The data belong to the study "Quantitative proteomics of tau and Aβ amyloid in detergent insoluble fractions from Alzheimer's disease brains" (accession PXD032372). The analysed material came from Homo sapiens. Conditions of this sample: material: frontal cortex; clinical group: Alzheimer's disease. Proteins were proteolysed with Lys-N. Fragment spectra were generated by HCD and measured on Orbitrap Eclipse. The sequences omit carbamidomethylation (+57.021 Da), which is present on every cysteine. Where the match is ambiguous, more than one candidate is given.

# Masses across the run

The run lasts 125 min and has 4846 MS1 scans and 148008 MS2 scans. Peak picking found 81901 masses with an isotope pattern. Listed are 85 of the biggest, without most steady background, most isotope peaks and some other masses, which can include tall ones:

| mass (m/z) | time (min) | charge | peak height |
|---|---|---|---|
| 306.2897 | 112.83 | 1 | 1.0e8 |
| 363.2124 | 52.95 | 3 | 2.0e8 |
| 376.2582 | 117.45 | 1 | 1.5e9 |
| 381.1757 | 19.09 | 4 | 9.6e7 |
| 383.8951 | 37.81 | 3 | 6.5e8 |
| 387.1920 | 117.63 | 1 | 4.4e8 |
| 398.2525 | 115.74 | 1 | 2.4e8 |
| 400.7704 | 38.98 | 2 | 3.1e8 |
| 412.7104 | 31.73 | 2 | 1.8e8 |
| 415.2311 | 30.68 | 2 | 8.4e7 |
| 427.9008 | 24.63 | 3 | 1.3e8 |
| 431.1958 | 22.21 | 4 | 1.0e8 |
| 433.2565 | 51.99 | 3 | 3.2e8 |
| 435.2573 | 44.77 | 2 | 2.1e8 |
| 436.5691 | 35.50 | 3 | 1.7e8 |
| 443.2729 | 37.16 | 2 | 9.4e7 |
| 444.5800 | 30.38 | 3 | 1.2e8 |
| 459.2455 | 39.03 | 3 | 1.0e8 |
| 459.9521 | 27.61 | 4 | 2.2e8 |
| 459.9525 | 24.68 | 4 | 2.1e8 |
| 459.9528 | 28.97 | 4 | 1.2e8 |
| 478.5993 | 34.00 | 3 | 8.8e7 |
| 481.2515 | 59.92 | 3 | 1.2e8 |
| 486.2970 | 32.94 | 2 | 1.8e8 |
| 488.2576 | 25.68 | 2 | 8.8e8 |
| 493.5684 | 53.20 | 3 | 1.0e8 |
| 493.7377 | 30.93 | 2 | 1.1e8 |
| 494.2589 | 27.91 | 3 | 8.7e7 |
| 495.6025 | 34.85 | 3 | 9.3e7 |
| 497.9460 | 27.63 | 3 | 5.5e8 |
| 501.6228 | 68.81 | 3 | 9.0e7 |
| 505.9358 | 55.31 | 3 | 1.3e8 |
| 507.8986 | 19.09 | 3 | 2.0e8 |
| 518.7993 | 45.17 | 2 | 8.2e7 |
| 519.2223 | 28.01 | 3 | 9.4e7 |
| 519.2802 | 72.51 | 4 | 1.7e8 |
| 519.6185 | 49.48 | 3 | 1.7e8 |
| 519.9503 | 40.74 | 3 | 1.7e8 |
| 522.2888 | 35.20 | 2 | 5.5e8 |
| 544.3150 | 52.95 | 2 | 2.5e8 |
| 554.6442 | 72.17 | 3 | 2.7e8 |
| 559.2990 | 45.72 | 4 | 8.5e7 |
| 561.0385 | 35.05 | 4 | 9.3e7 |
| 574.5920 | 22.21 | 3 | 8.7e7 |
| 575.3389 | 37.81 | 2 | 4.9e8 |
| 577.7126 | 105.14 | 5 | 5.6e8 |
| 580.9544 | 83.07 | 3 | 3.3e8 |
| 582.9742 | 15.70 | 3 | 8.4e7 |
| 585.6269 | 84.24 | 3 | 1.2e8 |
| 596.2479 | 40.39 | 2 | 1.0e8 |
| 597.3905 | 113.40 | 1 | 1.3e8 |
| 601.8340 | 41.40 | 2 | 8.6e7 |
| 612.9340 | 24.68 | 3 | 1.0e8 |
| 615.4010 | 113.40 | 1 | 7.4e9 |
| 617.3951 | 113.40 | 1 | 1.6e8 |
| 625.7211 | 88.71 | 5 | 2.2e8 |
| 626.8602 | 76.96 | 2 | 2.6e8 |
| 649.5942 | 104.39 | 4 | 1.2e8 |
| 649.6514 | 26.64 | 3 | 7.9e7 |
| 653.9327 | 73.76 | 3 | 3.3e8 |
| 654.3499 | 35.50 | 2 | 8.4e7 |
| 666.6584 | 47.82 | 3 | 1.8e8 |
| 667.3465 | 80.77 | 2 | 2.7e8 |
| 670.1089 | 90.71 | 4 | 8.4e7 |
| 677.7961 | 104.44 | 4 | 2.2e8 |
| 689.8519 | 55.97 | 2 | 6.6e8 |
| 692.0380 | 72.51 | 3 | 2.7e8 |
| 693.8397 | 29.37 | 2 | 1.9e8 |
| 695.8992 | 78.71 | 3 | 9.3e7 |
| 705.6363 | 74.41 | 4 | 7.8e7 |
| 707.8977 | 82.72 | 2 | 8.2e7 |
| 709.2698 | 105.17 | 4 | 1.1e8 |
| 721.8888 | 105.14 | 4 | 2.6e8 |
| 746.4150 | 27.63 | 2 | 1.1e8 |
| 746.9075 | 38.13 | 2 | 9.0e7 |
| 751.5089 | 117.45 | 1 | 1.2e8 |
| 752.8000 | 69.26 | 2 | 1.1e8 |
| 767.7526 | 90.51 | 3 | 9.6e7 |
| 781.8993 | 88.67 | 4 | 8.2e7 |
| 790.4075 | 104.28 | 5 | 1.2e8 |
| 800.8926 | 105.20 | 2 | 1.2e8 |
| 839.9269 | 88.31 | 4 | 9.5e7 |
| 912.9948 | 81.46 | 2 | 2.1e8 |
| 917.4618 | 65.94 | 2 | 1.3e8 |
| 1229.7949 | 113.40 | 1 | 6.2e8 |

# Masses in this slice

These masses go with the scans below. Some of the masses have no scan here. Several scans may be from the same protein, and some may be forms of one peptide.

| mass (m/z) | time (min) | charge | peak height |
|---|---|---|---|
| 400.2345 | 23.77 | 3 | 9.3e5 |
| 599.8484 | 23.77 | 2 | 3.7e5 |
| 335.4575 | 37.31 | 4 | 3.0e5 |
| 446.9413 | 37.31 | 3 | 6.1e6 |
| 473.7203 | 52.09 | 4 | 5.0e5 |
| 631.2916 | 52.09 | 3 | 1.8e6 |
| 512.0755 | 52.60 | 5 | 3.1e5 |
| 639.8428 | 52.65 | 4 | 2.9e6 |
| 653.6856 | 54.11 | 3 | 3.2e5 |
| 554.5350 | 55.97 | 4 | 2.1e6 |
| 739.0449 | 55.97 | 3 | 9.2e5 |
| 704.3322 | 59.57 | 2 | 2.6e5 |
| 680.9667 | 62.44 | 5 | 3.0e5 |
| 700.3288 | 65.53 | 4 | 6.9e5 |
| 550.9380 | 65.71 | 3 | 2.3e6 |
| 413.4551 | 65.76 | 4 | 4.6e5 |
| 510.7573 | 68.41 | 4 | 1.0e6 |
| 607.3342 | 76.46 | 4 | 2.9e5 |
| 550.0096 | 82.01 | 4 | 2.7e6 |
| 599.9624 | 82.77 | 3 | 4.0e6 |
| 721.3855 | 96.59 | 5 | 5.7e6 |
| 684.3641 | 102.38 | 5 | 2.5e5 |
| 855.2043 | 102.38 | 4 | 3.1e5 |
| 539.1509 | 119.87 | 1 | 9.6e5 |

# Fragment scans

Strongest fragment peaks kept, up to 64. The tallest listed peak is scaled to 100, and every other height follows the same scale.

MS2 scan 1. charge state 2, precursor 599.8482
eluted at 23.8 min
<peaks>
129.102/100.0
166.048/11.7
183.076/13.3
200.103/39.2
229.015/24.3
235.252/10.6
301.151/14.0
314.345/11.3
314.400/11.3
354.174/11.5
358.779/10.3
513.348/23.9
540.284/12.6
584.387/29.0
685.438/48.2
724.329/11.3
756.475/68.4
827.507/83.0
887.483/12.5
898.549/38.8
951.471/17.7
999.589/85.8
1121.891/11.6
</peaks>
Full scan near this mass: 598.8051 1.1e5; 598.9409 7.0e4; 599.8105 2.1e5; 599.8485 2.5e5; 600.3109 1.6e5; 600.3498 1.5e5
Candidates, best first:
1. AQTAAATAPRIK - very strong
Protein: Succinate dehydrogenase [ubiquinone] iron-sulfur subunit, mitochondrial (SDHB, P21912)
Fragment assignments: {"129.102": "y1-H2O", "183.076": "b2-NH3", "200.103": "b2", "301.151": "b3", "354.174": "b4-H2O", "513.348": "y4", "584.387": "y5", "685.438": "y6", "756.475": "y7", "827.507": "y8", "898.549": "y9", "999.589": "y10"}

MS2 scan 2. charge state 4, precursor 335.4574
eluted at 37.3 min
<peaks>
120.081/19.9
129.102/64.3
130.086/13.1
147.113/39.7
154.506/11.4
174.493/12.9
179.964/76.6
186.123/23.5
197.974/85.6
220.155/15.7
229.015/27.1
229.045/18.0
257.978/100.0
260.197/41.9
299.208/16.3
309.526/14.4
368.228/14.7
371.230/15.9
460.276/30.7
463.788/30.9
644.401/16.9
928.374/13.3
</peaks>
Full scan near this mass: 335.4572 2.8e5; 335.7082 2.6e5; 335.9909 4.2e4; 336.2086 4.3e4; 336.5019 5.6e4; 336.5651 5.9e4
Candidates, best first:
1. KGLNPGKAIAEIK - very strong
Protein: Succinate dehydrogenase [ubiquinone] iron-sulfur subunit, mitochondrial (SDHB, P21912)
Fragment assignments: {"129.102": "y1-H2O", "130.086": "y1-NH3", "147.113": "y1", "186.123": "b2", "260.197": "y2", "299.208": "b3", "309.526": "y9³⁺", "371.230": "y3-H2O", "460.276": "y4", "463.788": "y9²⁺", "644.401": "y6"}

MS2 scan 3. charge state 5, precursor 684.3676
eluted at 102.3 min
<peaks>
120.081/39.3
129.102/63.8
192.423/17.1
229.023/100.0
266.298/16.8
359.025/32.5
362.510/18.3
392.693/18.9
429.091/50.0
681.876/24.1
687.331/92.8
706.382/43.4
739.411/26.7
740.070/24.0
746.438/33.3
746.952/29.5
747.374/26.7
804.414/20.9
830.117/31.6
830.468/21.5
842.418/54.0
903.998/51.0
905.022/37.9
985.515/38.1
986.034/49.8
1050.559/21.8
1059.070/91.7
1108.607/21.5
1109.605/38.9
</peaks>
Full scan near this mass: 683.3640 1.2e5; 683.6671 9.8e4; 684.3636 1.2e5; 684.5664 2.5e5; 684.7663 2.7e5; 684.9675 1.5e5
Candidates, best first:
1. KELDSNPFASLVFYWEPLNRQVRVEGPVK - strong
Protein: Pyridoxine-5'-phosphate oxidase (PNPO, Q9NVS9)
Fragment assignments: {"120.081": "imm. F", "129.102": "y1-H2O", "392.693": "b7²⁺", "687.331": "b6", "706.382": "y17³⁺", "739.411": "y18³⁺", "746.438": "y13²⁺", "903.998": "y15²⁺", "985.515": "y16²⁺", "1050.559": "y17-NH3²⁺", "1059.070": "y17²⁺", "1108.607": "y18²⁺"}

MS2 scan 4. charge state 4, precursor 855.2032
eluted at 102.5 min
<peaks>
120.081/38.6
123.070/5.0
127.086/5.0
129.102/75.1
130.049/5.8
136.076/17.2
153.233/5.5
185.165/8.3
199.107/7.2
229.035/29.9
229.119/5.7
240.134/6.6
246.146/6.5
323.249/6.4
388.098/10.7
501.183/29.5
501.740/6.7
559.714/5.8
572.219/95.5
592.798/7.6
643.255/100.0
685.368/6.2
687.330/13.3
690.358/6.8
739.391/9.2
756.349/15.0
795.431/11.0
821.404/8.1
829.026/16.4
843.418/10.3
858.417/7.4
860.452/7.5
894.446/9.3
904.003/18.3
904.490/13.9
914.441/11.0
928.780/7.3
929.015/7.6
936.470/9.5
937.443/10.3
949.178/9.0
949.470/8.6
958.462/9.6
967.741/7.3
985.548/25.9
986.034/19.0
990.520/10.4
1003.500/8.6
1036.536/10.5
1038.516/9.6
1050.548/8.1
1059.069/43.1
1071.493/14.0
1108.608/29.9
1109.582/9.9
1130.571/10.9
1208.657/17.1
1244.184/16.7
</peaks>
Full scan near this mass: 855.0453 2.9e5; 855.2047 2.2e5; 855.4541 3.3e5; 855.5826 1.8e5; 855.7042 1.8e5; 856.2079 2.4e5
The same neutral mass as scan 3, in a different charge state and at about the same time. Recurring here: that scan's b6, y15²⁺, y17²⁺ and y18²⁺.
Candidates, best first:
1. KELDSNPFASLVFYWEPLNRQVRVEGPVK - strong
Protein: Pyridoxine-5'-phosphate oxidase (PNPO, Q9NVS9)
Fragment assignments: {"120.081": "imm. F", "129.102": "y1-H2O", "136.076": "imm. Y", "240.134": "b2-H2O", "501.740": "b9²⁺", "592.798": "b11-H2O²⁺", "687.330": "b6", "739.391": "y18³⁺", "904.003": "y15²⁺", "914.441": "b8-NH3", "949.178": "y24³⁺", "985.548": "y16²⁺", "1003.500": "b17-H2O²⁺", "1050.548": "y17-NH3²⁺", "1059.069": "y17²⁺", "1071.493": "b10-H2O", "1108.608": "y18²⁺", "1208.657": "y20²⁺", "1244.184": "y21²⁺"}

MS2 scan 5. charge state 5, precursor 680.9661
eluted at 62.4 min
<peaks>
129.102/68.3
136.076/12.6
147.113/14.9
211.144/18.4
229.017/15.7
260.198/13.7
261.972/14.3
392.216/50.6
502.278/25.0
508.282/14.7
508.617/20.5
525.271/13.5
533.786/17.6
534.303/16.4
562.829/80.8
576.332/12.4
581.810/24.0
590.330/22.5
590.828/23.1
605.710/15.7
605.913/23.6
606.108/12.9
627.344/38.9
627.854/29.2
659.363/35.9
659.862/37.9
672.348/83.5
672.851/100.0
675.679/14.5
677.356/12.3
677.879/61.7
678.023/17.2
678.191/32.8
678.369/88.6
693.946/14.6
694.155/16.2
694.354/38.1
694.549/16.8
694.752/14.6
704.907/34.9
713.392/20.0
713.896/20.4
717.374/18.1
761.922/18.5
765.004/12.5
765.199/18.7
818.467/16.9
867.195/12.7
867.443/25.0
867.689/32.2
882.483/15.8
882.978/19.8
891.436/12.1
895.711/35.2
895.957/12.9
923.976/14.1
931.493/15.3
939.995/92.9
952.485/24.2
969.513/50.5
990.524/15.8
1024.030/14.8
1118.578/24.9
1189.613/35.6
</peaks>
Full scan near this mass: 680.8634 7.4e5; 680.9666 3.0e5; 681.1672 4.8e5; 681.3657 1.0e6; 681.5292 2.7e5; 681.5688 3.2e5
Candidates, best first:
1. KRLIQQDRLWAPEEDPATEGGATPVPRTLR - weak
Protein: Capping protein, Arp2/3 and myosin-I linker protein 2 (CARMIL2, Q6F5E8), if the peptide is right
Fragment assignments: {"508.282": "y15³⁺", "508.617": "y15³⁺ iso1", "562.829": "y11²⁺", "627.344": "y12²⁺", "677.356": "p-H2O⁵⁺", "677.879": "y13²⁺", "704.907": "b11²⁺", "713.392": "y14²⁺", "713.896": "y14²⁺ iso1", "761.922": "y15²⁺", "882.483": "b14²⁺", "882.978": "b14²⁺ iso1", "931.493": "b15-NH3²⁺", "939.995": "b15²⁺", "1024.030": "b17²⁺"}

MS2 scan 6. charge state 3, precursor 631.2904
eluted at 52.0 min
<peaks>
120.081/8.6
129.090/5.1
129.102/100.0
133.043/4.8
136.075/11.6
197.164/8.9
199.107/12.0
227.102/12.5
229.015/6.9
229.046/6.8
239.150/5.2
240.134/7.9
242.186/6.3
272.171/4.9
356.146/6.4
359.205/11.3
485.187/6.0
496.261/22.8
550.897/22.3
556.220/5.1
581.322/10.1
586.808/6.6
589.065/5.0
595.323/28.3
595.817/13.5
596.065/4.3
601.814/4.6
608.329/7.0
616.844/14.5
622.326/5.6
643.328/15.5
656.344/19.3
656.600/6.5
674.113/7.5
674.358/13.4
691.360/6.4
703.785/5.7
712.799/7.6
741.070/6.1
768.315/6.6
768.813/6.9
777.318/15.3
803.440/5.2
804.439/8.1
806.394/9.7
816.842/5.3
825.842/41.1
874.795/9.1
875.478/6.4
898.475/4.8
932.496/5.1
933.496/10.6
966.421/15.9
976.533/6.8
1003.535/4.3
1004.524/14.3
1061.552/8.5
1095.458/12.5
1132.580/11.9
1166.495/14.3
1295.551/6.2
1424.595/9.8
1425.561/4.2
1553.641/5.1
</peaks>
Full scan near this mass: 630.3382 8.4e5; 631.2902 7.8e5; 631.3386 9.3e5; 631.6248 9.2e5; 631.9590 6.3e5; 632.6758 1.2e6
Candidates, best first:
1. KLPEEEAECYFHSRP - very strong
Protein: Pyridoxine-5'-phosphate oxidase (PNPO, Q9NVS9)
Fragment assignments: {"120.081": "imm. F", "133.043": "imm. C(cam)", "136.075": "imm. Y", "242.186": "b2", "272.171": "y2", "356.146": "internal-PEE", "359.205": "y3", "485.187": "internal-PEEE", "496.261": "y4", "550.897": "y13³⁺", "556.220": "internal-PEEEA", "643.328": "y5", "703.785": "y11-H2O²⁺", "712.799": "y11²⁺", "768.315": "y12-H2O²⁺", "768.813": "y12-NH3²⁺", "777.318": "y12²⁺", "806.394": "y6", "816.842": "y13-H2O²⁺", "825.842": "y13²⁺", "966.421": "y7", "1095.458": "y8", "1166.495": "y9", "1295.551": "y10", "1424.595": "y11", "1553.641": "y12"}

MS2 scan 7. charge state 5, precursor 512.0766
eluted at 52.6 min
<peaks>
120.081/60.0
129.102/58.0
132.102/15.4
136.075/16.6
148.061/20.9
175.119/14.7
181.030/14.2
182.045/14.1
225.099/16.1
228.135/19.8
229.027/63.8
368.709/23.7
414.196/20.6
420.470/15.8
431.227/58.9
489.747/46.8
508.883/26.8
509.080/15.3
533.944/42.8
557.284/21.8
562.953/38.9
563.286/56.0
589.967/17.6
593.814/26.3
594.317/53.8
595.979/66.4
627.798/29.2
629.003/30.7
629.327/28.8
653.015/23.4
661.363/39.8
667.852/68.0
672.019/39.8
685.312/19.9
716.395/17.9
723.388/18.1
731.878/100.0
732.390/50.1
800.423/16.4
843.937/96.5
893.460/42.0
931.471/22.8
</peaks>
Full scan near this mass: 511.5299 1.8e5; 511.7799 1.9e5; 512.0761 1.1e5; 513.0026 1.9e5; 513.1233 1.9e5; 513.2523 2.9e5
Candidates, best first:
1. KSSQIGAVVSHQSSVIPDREYLR - strong
Protein: Pyridoxine-5'-phosphate oxidase (PNPO, Q9NVS9)
Fragment assignments: {"136.075": "imm. Y", "175.119": "y1", "225.099": "internal-SH", "228.135": "internal-GAV", "368.709": "y5²⁺", "414.196": "b4-NH3", "431.227": "b4", "533.944": "y13³⁺", "562.953": "y14³⁺", "563.286": "y4-NH3", "595.979": "y15³⁺", "629.003": "y16³⁺", "667.852": "y11²⁺", "731.878": "y12²⁺", "800.423": "y13²⁺", "843.937": "y14²⁺", "893.460": "y15²⁺", "931.471": "y7-NH3"}

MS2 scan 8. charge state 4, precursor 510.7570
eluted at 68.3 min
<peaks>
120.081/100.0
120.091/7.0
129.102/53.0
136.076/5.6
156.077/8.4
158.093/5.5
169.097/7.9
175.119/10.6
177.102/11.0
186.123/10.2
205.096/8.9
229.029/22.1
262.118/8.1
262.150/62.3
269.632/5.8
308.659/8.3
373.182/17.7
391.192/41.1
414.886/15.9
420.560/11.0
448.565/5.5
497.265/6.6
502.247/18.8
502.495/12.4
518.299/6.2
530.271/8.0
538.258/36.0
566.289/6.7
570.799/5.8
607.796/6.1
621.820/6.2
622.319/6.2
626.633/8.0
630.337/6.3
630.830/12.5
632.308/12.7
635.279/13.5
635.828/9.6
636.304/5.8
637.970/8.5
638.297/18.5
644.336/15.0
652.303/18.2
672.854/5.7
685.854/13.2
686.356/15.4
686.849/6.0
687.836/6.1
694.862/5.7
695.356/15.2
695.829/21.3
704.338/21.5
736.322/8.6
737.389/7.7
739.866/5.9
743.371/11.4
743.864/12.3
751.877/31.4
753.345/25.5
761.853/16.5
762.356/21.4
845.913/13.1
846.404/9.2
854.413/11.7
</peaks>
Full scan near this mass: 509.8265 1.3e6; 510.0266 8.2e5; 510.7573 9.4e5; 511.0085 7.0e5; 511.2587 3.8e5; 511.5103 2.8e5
Candidates, best first:
1. KGFGKDGFRFFTNFESR - very strong
Protein: Pyridoxine-5'-phosphate oxidase (PNPO, Q9NVS9)
Fragment assignments: {"120.081": "imm. F", "158.093": "y1-NH3", "169.097": "b2-NH3", "175.119": "y1", "177.102": "internal-GF-CO", "186.123": "b2", "205.096": "internal-GF", "262.118": "internal-NF", "262.150": "y2", "269.632": "y4²⁺", "308.659": "b6-NH3²⁺", "373.182": "b4-NH3", "391.192": "y3", "497.265": "b9²⁺", "518.299": "b5", "538.258": "y4", "570.799": "b10²⁺", "635.279": "y5-NH3", "635.828": "b11-NH3²⁺", "637.970": "y16³⁺", "644.336": "b11²⁺", "652.303": "y5", "685.854": "b12-H2O²⁺", "686.356": "b12-H2O²⁺ iso1", "694.862": "b12²⁺", "695.829": "y11-NH3²⁺", "704.338": "y11²⁺", "736.322": "y6-NH3", "743.371": "b13-NH3²⁺", "751.877": "b13²⁺", "753.345": "y6", "761.853": "y12²⁺", "762.356": "y12²⁺ iso1", "854.413": "y14²⁺"}

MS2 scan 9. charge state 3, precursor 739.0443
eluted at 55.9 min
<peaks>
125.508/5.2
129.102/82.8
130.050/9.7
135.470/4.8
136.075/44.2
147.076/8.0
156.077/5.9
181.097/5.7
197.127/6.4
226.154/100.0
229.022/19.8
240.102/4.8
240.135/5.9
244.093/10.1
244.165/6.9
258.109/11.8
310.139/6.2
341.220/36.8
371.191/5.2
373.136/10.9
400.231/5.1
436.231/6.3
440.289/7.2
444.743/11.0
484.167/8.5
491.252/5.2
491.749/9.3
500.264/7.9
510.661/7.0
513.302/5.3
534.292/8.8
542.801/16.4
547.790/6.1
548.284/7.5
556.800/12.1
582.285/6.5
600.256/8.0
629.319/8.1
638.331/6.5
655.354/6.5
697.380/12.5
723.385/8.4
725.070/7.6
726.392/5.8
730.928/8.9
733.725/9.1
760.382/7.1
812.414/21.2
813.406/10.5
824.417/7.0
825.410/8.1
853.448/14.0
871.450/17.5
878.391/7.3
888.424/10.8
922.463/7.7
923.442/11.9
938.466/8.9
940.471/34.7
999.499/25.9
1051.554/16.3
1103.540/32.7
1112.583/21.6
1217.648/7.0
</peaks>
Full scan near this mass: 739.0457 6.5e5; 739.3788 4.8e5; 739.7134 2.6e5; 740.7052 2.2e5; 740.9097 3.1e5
Candidates, best first:
1. KKNEELEQLYQDQEVPKP - very strong
Protein: Pyridoxine-5'-phosphate oxidase (PNPO, Q9NVS9)
Fragment assignments: {"129.102": "b2²⁺", "136.075": "imm. Y", "197.127": "internal-VP", "226.154": "y2-H2O", "244.093": "internal-NE", "244.165": "y2", "258.109": "internal-EQ", "341.220": "y3", "371.191": "internal-LEQ", "373.136": "internal-NEE", "436.231": "b7²⁺", "440.289": "y4", "491.252": "b8-H2O²⁺", "491.749": "b8-NH3²⁺", "500.264": "b8²⁺", "547.790": "b9-H2O²⁺", "548.284": "b9-NH3²⁺", "556.800": "b9²⁺", "629.319": "b5", "638.331": "b10²⁺", "697.380": "y6", "812.414": "y7", "853.448": "b7-H2O", "871.450": "b7", "888.424": "b14²⁺", "922.463": "y8-H2O", "923.442": "y8-NH3", "940.471": "y8", "999.499": "b8", "1103.540": "y9", "1112.583": "b9"}

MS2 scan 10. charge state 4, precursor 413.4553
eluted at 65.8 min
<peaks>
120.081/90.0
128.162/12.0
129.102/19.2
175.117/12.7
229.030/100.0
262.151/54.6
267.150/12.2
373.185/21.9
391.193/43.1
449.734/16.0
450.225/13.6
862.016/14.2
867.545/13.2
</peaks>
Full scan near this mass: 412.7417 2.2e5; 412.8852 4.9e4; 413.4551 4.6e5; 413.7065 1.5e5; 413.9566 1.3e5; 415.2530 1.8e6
Compared with scan 8, this peptide measures about 389.21 Da lighter. Recurring here: scan 8's y1, y2 and y3. Moved by the same mass, divided by the ion's charge: that scan's b11²⁺ to 449.734 (b7²⁺ here).
Candidates, best first:
1. KDGFRFFTNFESR - strong
Protein: Pyridoxine-5'-phosphate oxidase (PNPO, Q9NVS9)
Fragment assignments: {"120.081": "imm. F", "175.117": "y1", "262.151": "y2", "373.185": "y3-H2O", "391.193": "y3", "449.734": "b7²⁺"}

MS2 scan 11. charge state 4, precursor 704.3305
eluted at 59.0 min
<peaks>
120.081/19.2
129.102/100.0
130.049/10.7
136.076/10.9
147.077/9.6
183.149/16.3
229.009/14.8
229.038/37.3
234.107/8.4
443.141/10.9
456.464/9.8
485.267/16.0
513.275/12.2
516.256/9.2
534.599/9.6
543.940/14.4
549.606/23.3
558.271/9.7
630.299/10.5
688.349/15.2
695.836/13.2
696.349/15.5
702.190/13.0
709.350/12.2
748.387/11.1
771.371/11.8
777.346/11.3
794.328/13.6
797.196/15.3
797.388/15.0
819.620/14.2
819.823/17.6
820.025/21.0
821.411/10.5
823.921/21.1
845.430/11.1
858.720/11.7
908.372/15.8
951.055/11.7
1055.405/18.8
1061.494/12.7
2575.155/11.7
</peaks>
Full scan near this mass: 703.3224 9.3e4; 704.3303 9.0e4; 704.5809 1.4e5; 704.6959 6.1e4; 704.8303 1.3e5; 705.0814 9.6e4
Candidates, best first:
1. KLQDPFSLYRCHTIM(ox)NCTRTCP - weak
Protein: Succinate dehydrogenase [ubiquinone] iron-sulfur subunit, mitochondrial (SDHB, P21912), if the peptide is right
Fragment assignments: {"120.081": "imm. F", "136.076": "imm. Y", "485.267": "b4", "549.606": "b13³⁺", "696.349": "b11-NH3²⁺", "777.346": "y18³⁺", "794.328": "y6", "908.372": "y7", "1055.405": "y8"}

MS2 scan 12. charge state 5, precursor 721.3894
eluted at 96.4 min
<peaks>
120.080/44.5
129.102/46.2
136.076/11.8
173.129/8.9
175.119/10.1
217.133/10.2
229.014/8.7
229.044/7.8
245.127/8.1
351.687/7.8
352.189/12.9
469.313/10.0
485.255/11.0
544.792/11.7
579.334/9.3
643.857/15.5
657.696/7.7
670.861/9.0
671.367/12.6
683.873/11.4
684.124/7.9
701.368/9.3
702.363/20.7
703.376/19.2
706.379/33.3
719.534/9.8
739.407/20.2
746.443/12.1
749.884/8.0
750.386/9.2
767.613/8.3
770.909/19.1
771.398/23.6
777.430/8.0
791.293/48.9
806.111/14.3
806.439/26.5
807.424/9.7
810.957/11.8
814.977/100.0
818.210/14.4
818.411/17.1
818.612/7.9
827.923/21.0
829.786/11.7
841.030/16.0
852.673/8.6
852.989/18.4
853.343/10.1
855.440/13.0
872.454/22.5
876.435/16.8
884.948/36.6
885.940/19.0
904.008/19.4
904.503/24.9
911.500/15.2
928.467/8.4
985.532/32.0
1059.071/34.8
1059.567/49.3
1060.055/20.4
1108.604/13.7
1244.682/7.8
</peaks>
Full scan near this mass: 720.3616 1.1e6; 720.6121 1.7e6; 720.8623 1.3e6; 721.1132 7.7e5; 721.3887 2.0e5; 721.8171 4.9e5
Against scan 3, the neutral mass is about 185.11 Da heavier. Shared peaks include that scan's y13²⁺, y15²⁺, y16²⁺, y17²⁺, y17³⁺, y18²⁺ and y18³⁺. Moved by the same mass, divided by the ion's charge: scan 3's b6 to 872.454 (b8 here), b7²⁺ to 485.255 (b9²⁺ here).
Candidates, best first:
1. KGKELDSNPFASLVFYWEPLNRQVRVEGPVK - strong
Protein: Pyridoxine-5'-phosphate oxidase (PNPO, Q9NVS9)
Fragment assignments: {"120.080": "imm. F", "129.102": "y1-H2O", "136.076": "imm. Y", "485.255": "b9²⁺", "671.367": "b6", "706.379": "y17³⁺", "739.407": "y18³⁺", "746.443": "y13²⁺", "806.111": "y20³⁺", "806.439": "y20³⁺ iso1", "810.957": "y14²⁺", "829.786": "y21³⁺", "872.454": "b8", "904.008": "y15²⁺", "904.503": "y15²⁺ iso1", "985.532": "y16²⁺", "1059.071": "y17²⁺", "1059.567": "y17²⁺ iso1", "1108.604": "y18²⁺"}

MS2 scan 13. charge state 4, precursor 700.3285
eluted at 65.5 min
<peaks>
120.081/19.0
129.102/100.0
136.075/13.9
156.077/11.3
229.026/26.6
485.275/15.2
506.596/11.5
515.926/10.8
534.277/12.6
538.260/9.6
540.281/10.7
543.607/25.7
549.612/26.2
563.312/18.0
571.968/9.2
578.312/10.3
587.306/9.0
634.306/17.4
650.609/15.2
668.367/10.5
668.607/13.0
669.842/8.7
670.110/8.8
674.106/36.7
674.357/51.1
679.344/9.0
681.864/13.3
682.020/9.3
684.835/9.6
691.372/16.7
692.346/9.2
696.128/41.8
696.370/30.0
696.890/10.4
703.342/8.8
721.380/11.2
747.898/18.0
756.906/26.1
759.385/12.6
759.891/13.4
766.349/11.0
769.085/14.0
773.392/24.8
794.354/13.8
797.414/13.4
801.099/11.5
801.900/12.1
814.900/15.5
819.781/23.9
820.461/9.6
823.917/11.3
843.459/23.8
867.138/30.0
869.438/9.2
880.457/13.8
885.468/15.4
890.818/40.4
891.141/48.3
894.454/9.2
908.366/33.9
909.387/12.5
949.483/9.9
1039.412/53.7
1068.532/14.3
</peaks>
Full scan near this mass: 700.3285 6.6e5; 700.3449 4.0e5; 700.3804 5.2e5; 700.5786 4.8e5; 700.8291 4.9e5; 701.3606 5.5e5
Candidates, best first:
1. KLQDPFSLYRCHTIMNCTRTCP - strong
Protein: Succinate dehydrogenase [ubiquinone] iron-sulfur subunit, mitochondrial (SDHB, P21912)
Fragment assignments: {"120.081": "imm. F", "136.075": "imm. Y", "485.275": "b4", "515.926": "b12³⁺", "549.612": "b13³⁺", "587.306": "b14³⁺", "634.306": "y5", "773.392": "b12²⁺", "814.900": "b13-H2O²⁺", "823.917": "b13²⁺", "880.457": "b14²⁺", "908.366": "y7", "1039.412": "y8"}

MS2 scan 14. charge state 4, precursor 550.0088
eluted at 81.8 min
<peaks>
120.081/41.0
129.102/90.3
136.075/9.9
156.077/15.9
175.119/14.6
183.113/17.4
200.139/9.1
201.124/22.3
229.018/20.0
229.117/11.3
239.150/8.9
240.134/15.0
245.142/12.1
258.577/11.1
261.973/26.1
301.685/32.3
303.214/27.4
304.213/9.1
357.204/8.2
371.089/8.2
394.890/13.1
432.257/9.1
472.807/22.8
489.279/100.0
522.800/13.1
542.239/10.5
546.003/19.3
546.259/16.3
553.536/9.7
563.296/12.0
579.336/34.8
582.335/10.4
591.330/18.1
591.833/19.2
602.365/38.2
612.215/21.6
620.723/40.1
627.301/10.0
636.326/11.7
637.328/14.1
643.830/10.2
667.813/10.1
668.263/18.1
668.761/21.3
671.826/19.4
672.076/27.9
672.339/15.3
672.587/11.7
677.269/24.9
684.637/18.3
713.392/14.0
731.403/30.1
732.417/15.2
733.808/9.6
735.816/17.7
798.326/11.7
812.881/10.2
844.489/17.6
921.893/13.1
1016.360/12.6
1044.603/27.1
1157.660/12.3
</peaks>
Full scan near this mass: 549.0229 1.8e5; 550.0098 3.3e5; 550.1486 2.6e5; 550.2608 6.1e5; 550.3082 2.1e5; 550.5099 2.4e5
Candidates, best first: no peptide assigned

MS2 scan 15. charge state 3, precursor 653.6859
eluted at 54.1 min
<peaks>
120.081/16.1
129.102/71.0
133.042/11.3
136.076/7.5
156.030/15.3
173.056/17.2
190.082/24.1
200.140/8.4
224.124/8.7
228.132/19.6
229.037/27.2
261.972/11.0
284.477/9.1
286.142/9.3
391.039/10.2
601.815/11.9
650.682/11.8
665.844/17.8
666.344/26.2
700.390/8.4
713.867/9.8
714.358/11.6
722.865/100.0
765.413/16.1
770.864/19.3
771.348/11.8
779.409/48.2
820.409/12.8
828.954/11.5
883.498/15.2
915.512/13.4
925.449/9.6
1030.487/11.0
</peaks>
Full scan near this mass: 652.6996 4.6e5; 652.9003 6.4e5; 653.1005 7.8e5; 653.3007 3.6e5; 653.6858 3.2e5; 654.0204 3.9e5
Candidates, best first:
1. KVSRQSVLCGSQNIVLNG - strong
Protein: Dynactin subunit 5 (DCTN5, Q9BTE1)
Fragment assignments: {"133.042": "imm. C(cam)", "173.056": "y2-NH3", "190.082": "y2", "200.140": "internal-NI-CO", "228.132": "internal-NI", "286.142": "y3-NH3", "601.815": "b11²⁺", "665.844": "b12²⁺", "666.344": "b12²⁺ iso1", "713.867": "b13-H2O²⁺", "714.358": "b13-NH3²⁺", "722.865": "b13²⁺", "779.409": "b14²⁺"}

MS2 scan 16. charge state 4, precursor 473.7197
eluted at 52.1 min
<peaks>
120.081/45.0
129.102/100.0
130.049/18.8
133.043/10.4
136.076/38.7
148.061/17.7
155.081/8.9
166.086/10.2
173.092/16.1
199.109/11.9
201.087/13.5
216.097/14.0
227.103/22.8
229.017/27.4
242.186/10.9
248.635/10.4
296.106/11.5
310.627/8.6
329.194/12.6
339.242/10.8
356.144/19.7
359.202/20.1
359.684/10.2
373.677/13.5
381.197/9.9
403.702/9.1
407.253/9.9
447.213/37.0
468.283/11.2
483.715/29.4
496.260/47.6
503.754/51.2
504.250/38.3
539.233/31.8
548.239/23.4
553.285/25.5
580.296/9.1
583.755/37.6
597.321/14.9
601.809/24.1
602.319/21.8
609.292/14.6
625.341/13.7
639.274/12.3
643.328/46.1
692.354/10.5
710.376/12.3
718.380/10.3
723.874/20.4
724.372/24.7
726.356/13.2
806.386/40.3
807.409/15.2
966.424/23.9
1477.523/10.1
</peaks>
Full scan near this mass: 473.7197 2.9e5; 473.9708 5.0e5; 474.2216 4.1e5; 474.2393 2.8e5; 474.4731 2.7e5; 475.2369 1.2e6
The same neutral mass as scan 6, in a different charge state and at about the same time. Recurring here: scan 6's b2, y3, y4, y5, y6 and y7.
Candidates, best first:
1. KLPEEEAECYFHSRP - very strong
Protein: Pyridoxine-5'-phosphate oxidase (PNPO, Q9NVS9)
Fragment assignments: {"120.081": "imm. F", "133.043": "imm. C(cam)", "136.076": "imm. Y", "173.092": "internal-EA-CO", "199.109": "internal-PE-CO", "201.087": "internal-EA", "227.103": "internal-PE", "242.186": "b2", "248.635": "y4²⁺", "339.242": "b3", "356.144": "internal-PEE", "359.202": "y3", "381.197": "internal-HSR", "403.702": "y6²⁺", "468.283": "b4", "483.715": "y7²⁺", "496.260": "y4", "539.233": "y8-H2O²⁺", "548.239": "y8²⁺", "580.296": "b5-NH3", "583.755": "y9²⁺", "597.321": "b5", "639.274": "y10-H2O²⁺", "643.328": "y5", "726.356": "b6", "806.386": "y6", "966.424": "y7"}

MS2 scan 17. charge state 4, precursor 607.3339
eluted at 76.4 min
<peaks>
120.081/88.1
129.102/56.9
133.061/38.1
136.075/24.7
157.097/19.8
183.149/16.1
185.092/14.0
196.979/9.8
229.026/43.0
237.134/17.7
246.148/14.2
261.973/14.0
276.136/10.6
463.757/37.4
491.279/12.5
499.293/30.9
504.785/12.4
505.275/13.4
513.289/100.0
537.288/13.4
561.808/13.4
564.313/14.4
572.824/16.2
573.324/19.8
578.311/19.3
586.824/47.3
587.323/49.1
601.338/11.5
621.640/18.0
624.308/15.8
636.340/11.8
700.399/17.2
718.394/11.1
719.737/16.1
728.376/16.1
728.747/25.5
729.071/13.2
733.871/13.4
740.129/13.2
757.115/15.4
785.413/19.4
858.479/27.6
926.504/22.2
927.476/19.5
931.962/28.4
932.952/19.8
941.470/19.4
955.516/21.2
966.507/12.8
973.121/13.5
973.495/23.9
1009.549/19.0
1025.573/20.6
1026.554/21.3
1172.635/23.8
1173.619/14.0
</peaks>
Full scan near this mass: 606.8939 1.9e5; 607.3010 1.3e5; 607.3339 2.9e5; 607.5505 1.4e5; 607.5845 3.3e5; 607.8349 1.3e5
Candidates, best first:
1. KERPTSLNVFPLADGTVRAQIGG - strong
Protein: C-Jun-amino-terminal kinase-interacting protein 3 (MAPK8IP3, Q9UPT6)
Fragment assignments: {"120.081": "imm. F", "133.061": "y2", "246.148": "y3", "463.757": "b8²⁺", "513.289": "b9²⁺", "578.311": "b10-NH3²⁺", "586.824": "b10²⁺", "587.323": "b10²⁺ iso1", "601.338": "y6", "858.479": "y9", "926.504": "b8", "973.495": "y10", "1025.573": "b9", "1172.635": "b10"}

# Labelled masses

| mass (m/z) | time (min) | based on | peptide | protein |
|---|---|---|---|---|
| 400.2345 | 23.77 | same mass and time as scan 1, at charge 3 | AQTAAATAPRIK | SDHB |
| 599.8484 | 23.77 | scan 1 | AQTAAATAPRIK | SDHB |
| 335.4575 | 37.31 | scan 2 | KGLNPGKAIAEIK | SDHB |
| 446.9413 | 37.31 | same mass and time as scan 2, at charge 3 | KGLNPGKAIAEIK | SDHB |
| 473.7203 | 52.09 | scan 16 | KLPEEEAECYFHSRP | PNPO |
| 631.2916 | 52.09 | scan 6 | KLPEEEAECYFHSRP | PNPO |
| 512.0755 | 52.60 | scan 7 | KSSQIGAVVSHQSSVIPDREYLR | PNPO |
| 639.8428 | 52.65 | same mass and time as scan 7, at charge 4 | KSSQIGAVVSHQSSVIPDREYLR | PNPO |
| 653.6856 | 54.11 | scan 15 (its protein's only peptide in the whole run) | KVSRQSVLCGSQNIVLNG | DCTN5 (rests on one peptide) |
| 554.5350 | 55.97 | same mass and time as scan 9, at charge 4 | KKNEELEQLYQDQEVPKP | PNPO |
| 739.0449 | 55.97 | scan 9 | KKNEELEQLYQDQEVPKP | PNPO |
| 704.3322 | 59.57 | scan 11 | KLQDPFSLYRCHTIM(ox)NCTRTCP (uncertain) | SDHB, if the peptide is right |
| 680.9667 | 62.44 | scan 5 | KRLIQQDRLWAPEEDPATEGGATPVPRTLR (uncertain) | CARMIL2, if the peptide is right |
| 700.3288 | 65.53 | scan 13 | KLQDPFSLYRCHTIMNCTRTCP | SDHB |
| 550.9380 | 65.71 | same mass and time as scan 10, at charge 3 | KDGFRFFTNFESR | PNPO |
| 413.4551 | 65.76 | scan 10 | KDGFRFFTNFESR | PNPO |
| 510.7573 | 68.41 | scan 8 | KGFGKDGFRFFTNFESR | PNPO |
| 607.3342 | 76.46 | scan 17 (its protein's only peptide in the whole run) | KERPTSLNVFPLADGTVRAQIGG | MAPK8IP3 (rests on one peptide) |
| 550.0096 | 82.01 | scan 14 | unknown | - |
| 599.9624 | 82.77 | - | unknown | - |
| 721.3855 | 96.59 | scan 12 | KGKELDSNPFASLVFYWEPLNRQVRVEGPVK | PNPO |
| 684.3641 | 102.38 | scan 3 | KELDSNPFASLVFYWEPLNRQVRVEGPVK | PNPO |
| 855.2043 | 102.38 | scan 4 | KELDSNPFASLVFYWEPLNRQVRVEGPVK | PNPO |
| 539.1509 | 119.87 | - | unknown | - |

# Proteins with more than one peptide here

- Scans 1, 2 and 13: 3 peptides of Succinate dehydrogenase [ubiquinone] iron-sulfur subunit, mitochondrial (SDHB, P21912). These scans cover residues 29-40 and 233-267 of its 280 residues. Scan 11 may belong here too.
- Scans 3, 4, 6, 7, 8, 9, 10, 12 and 16: 7 peptides of Pyridoxine-5'-phosphate oxidase (PNPO, Q9NVS9). These scans cover residues 100-203 of its 261 residues.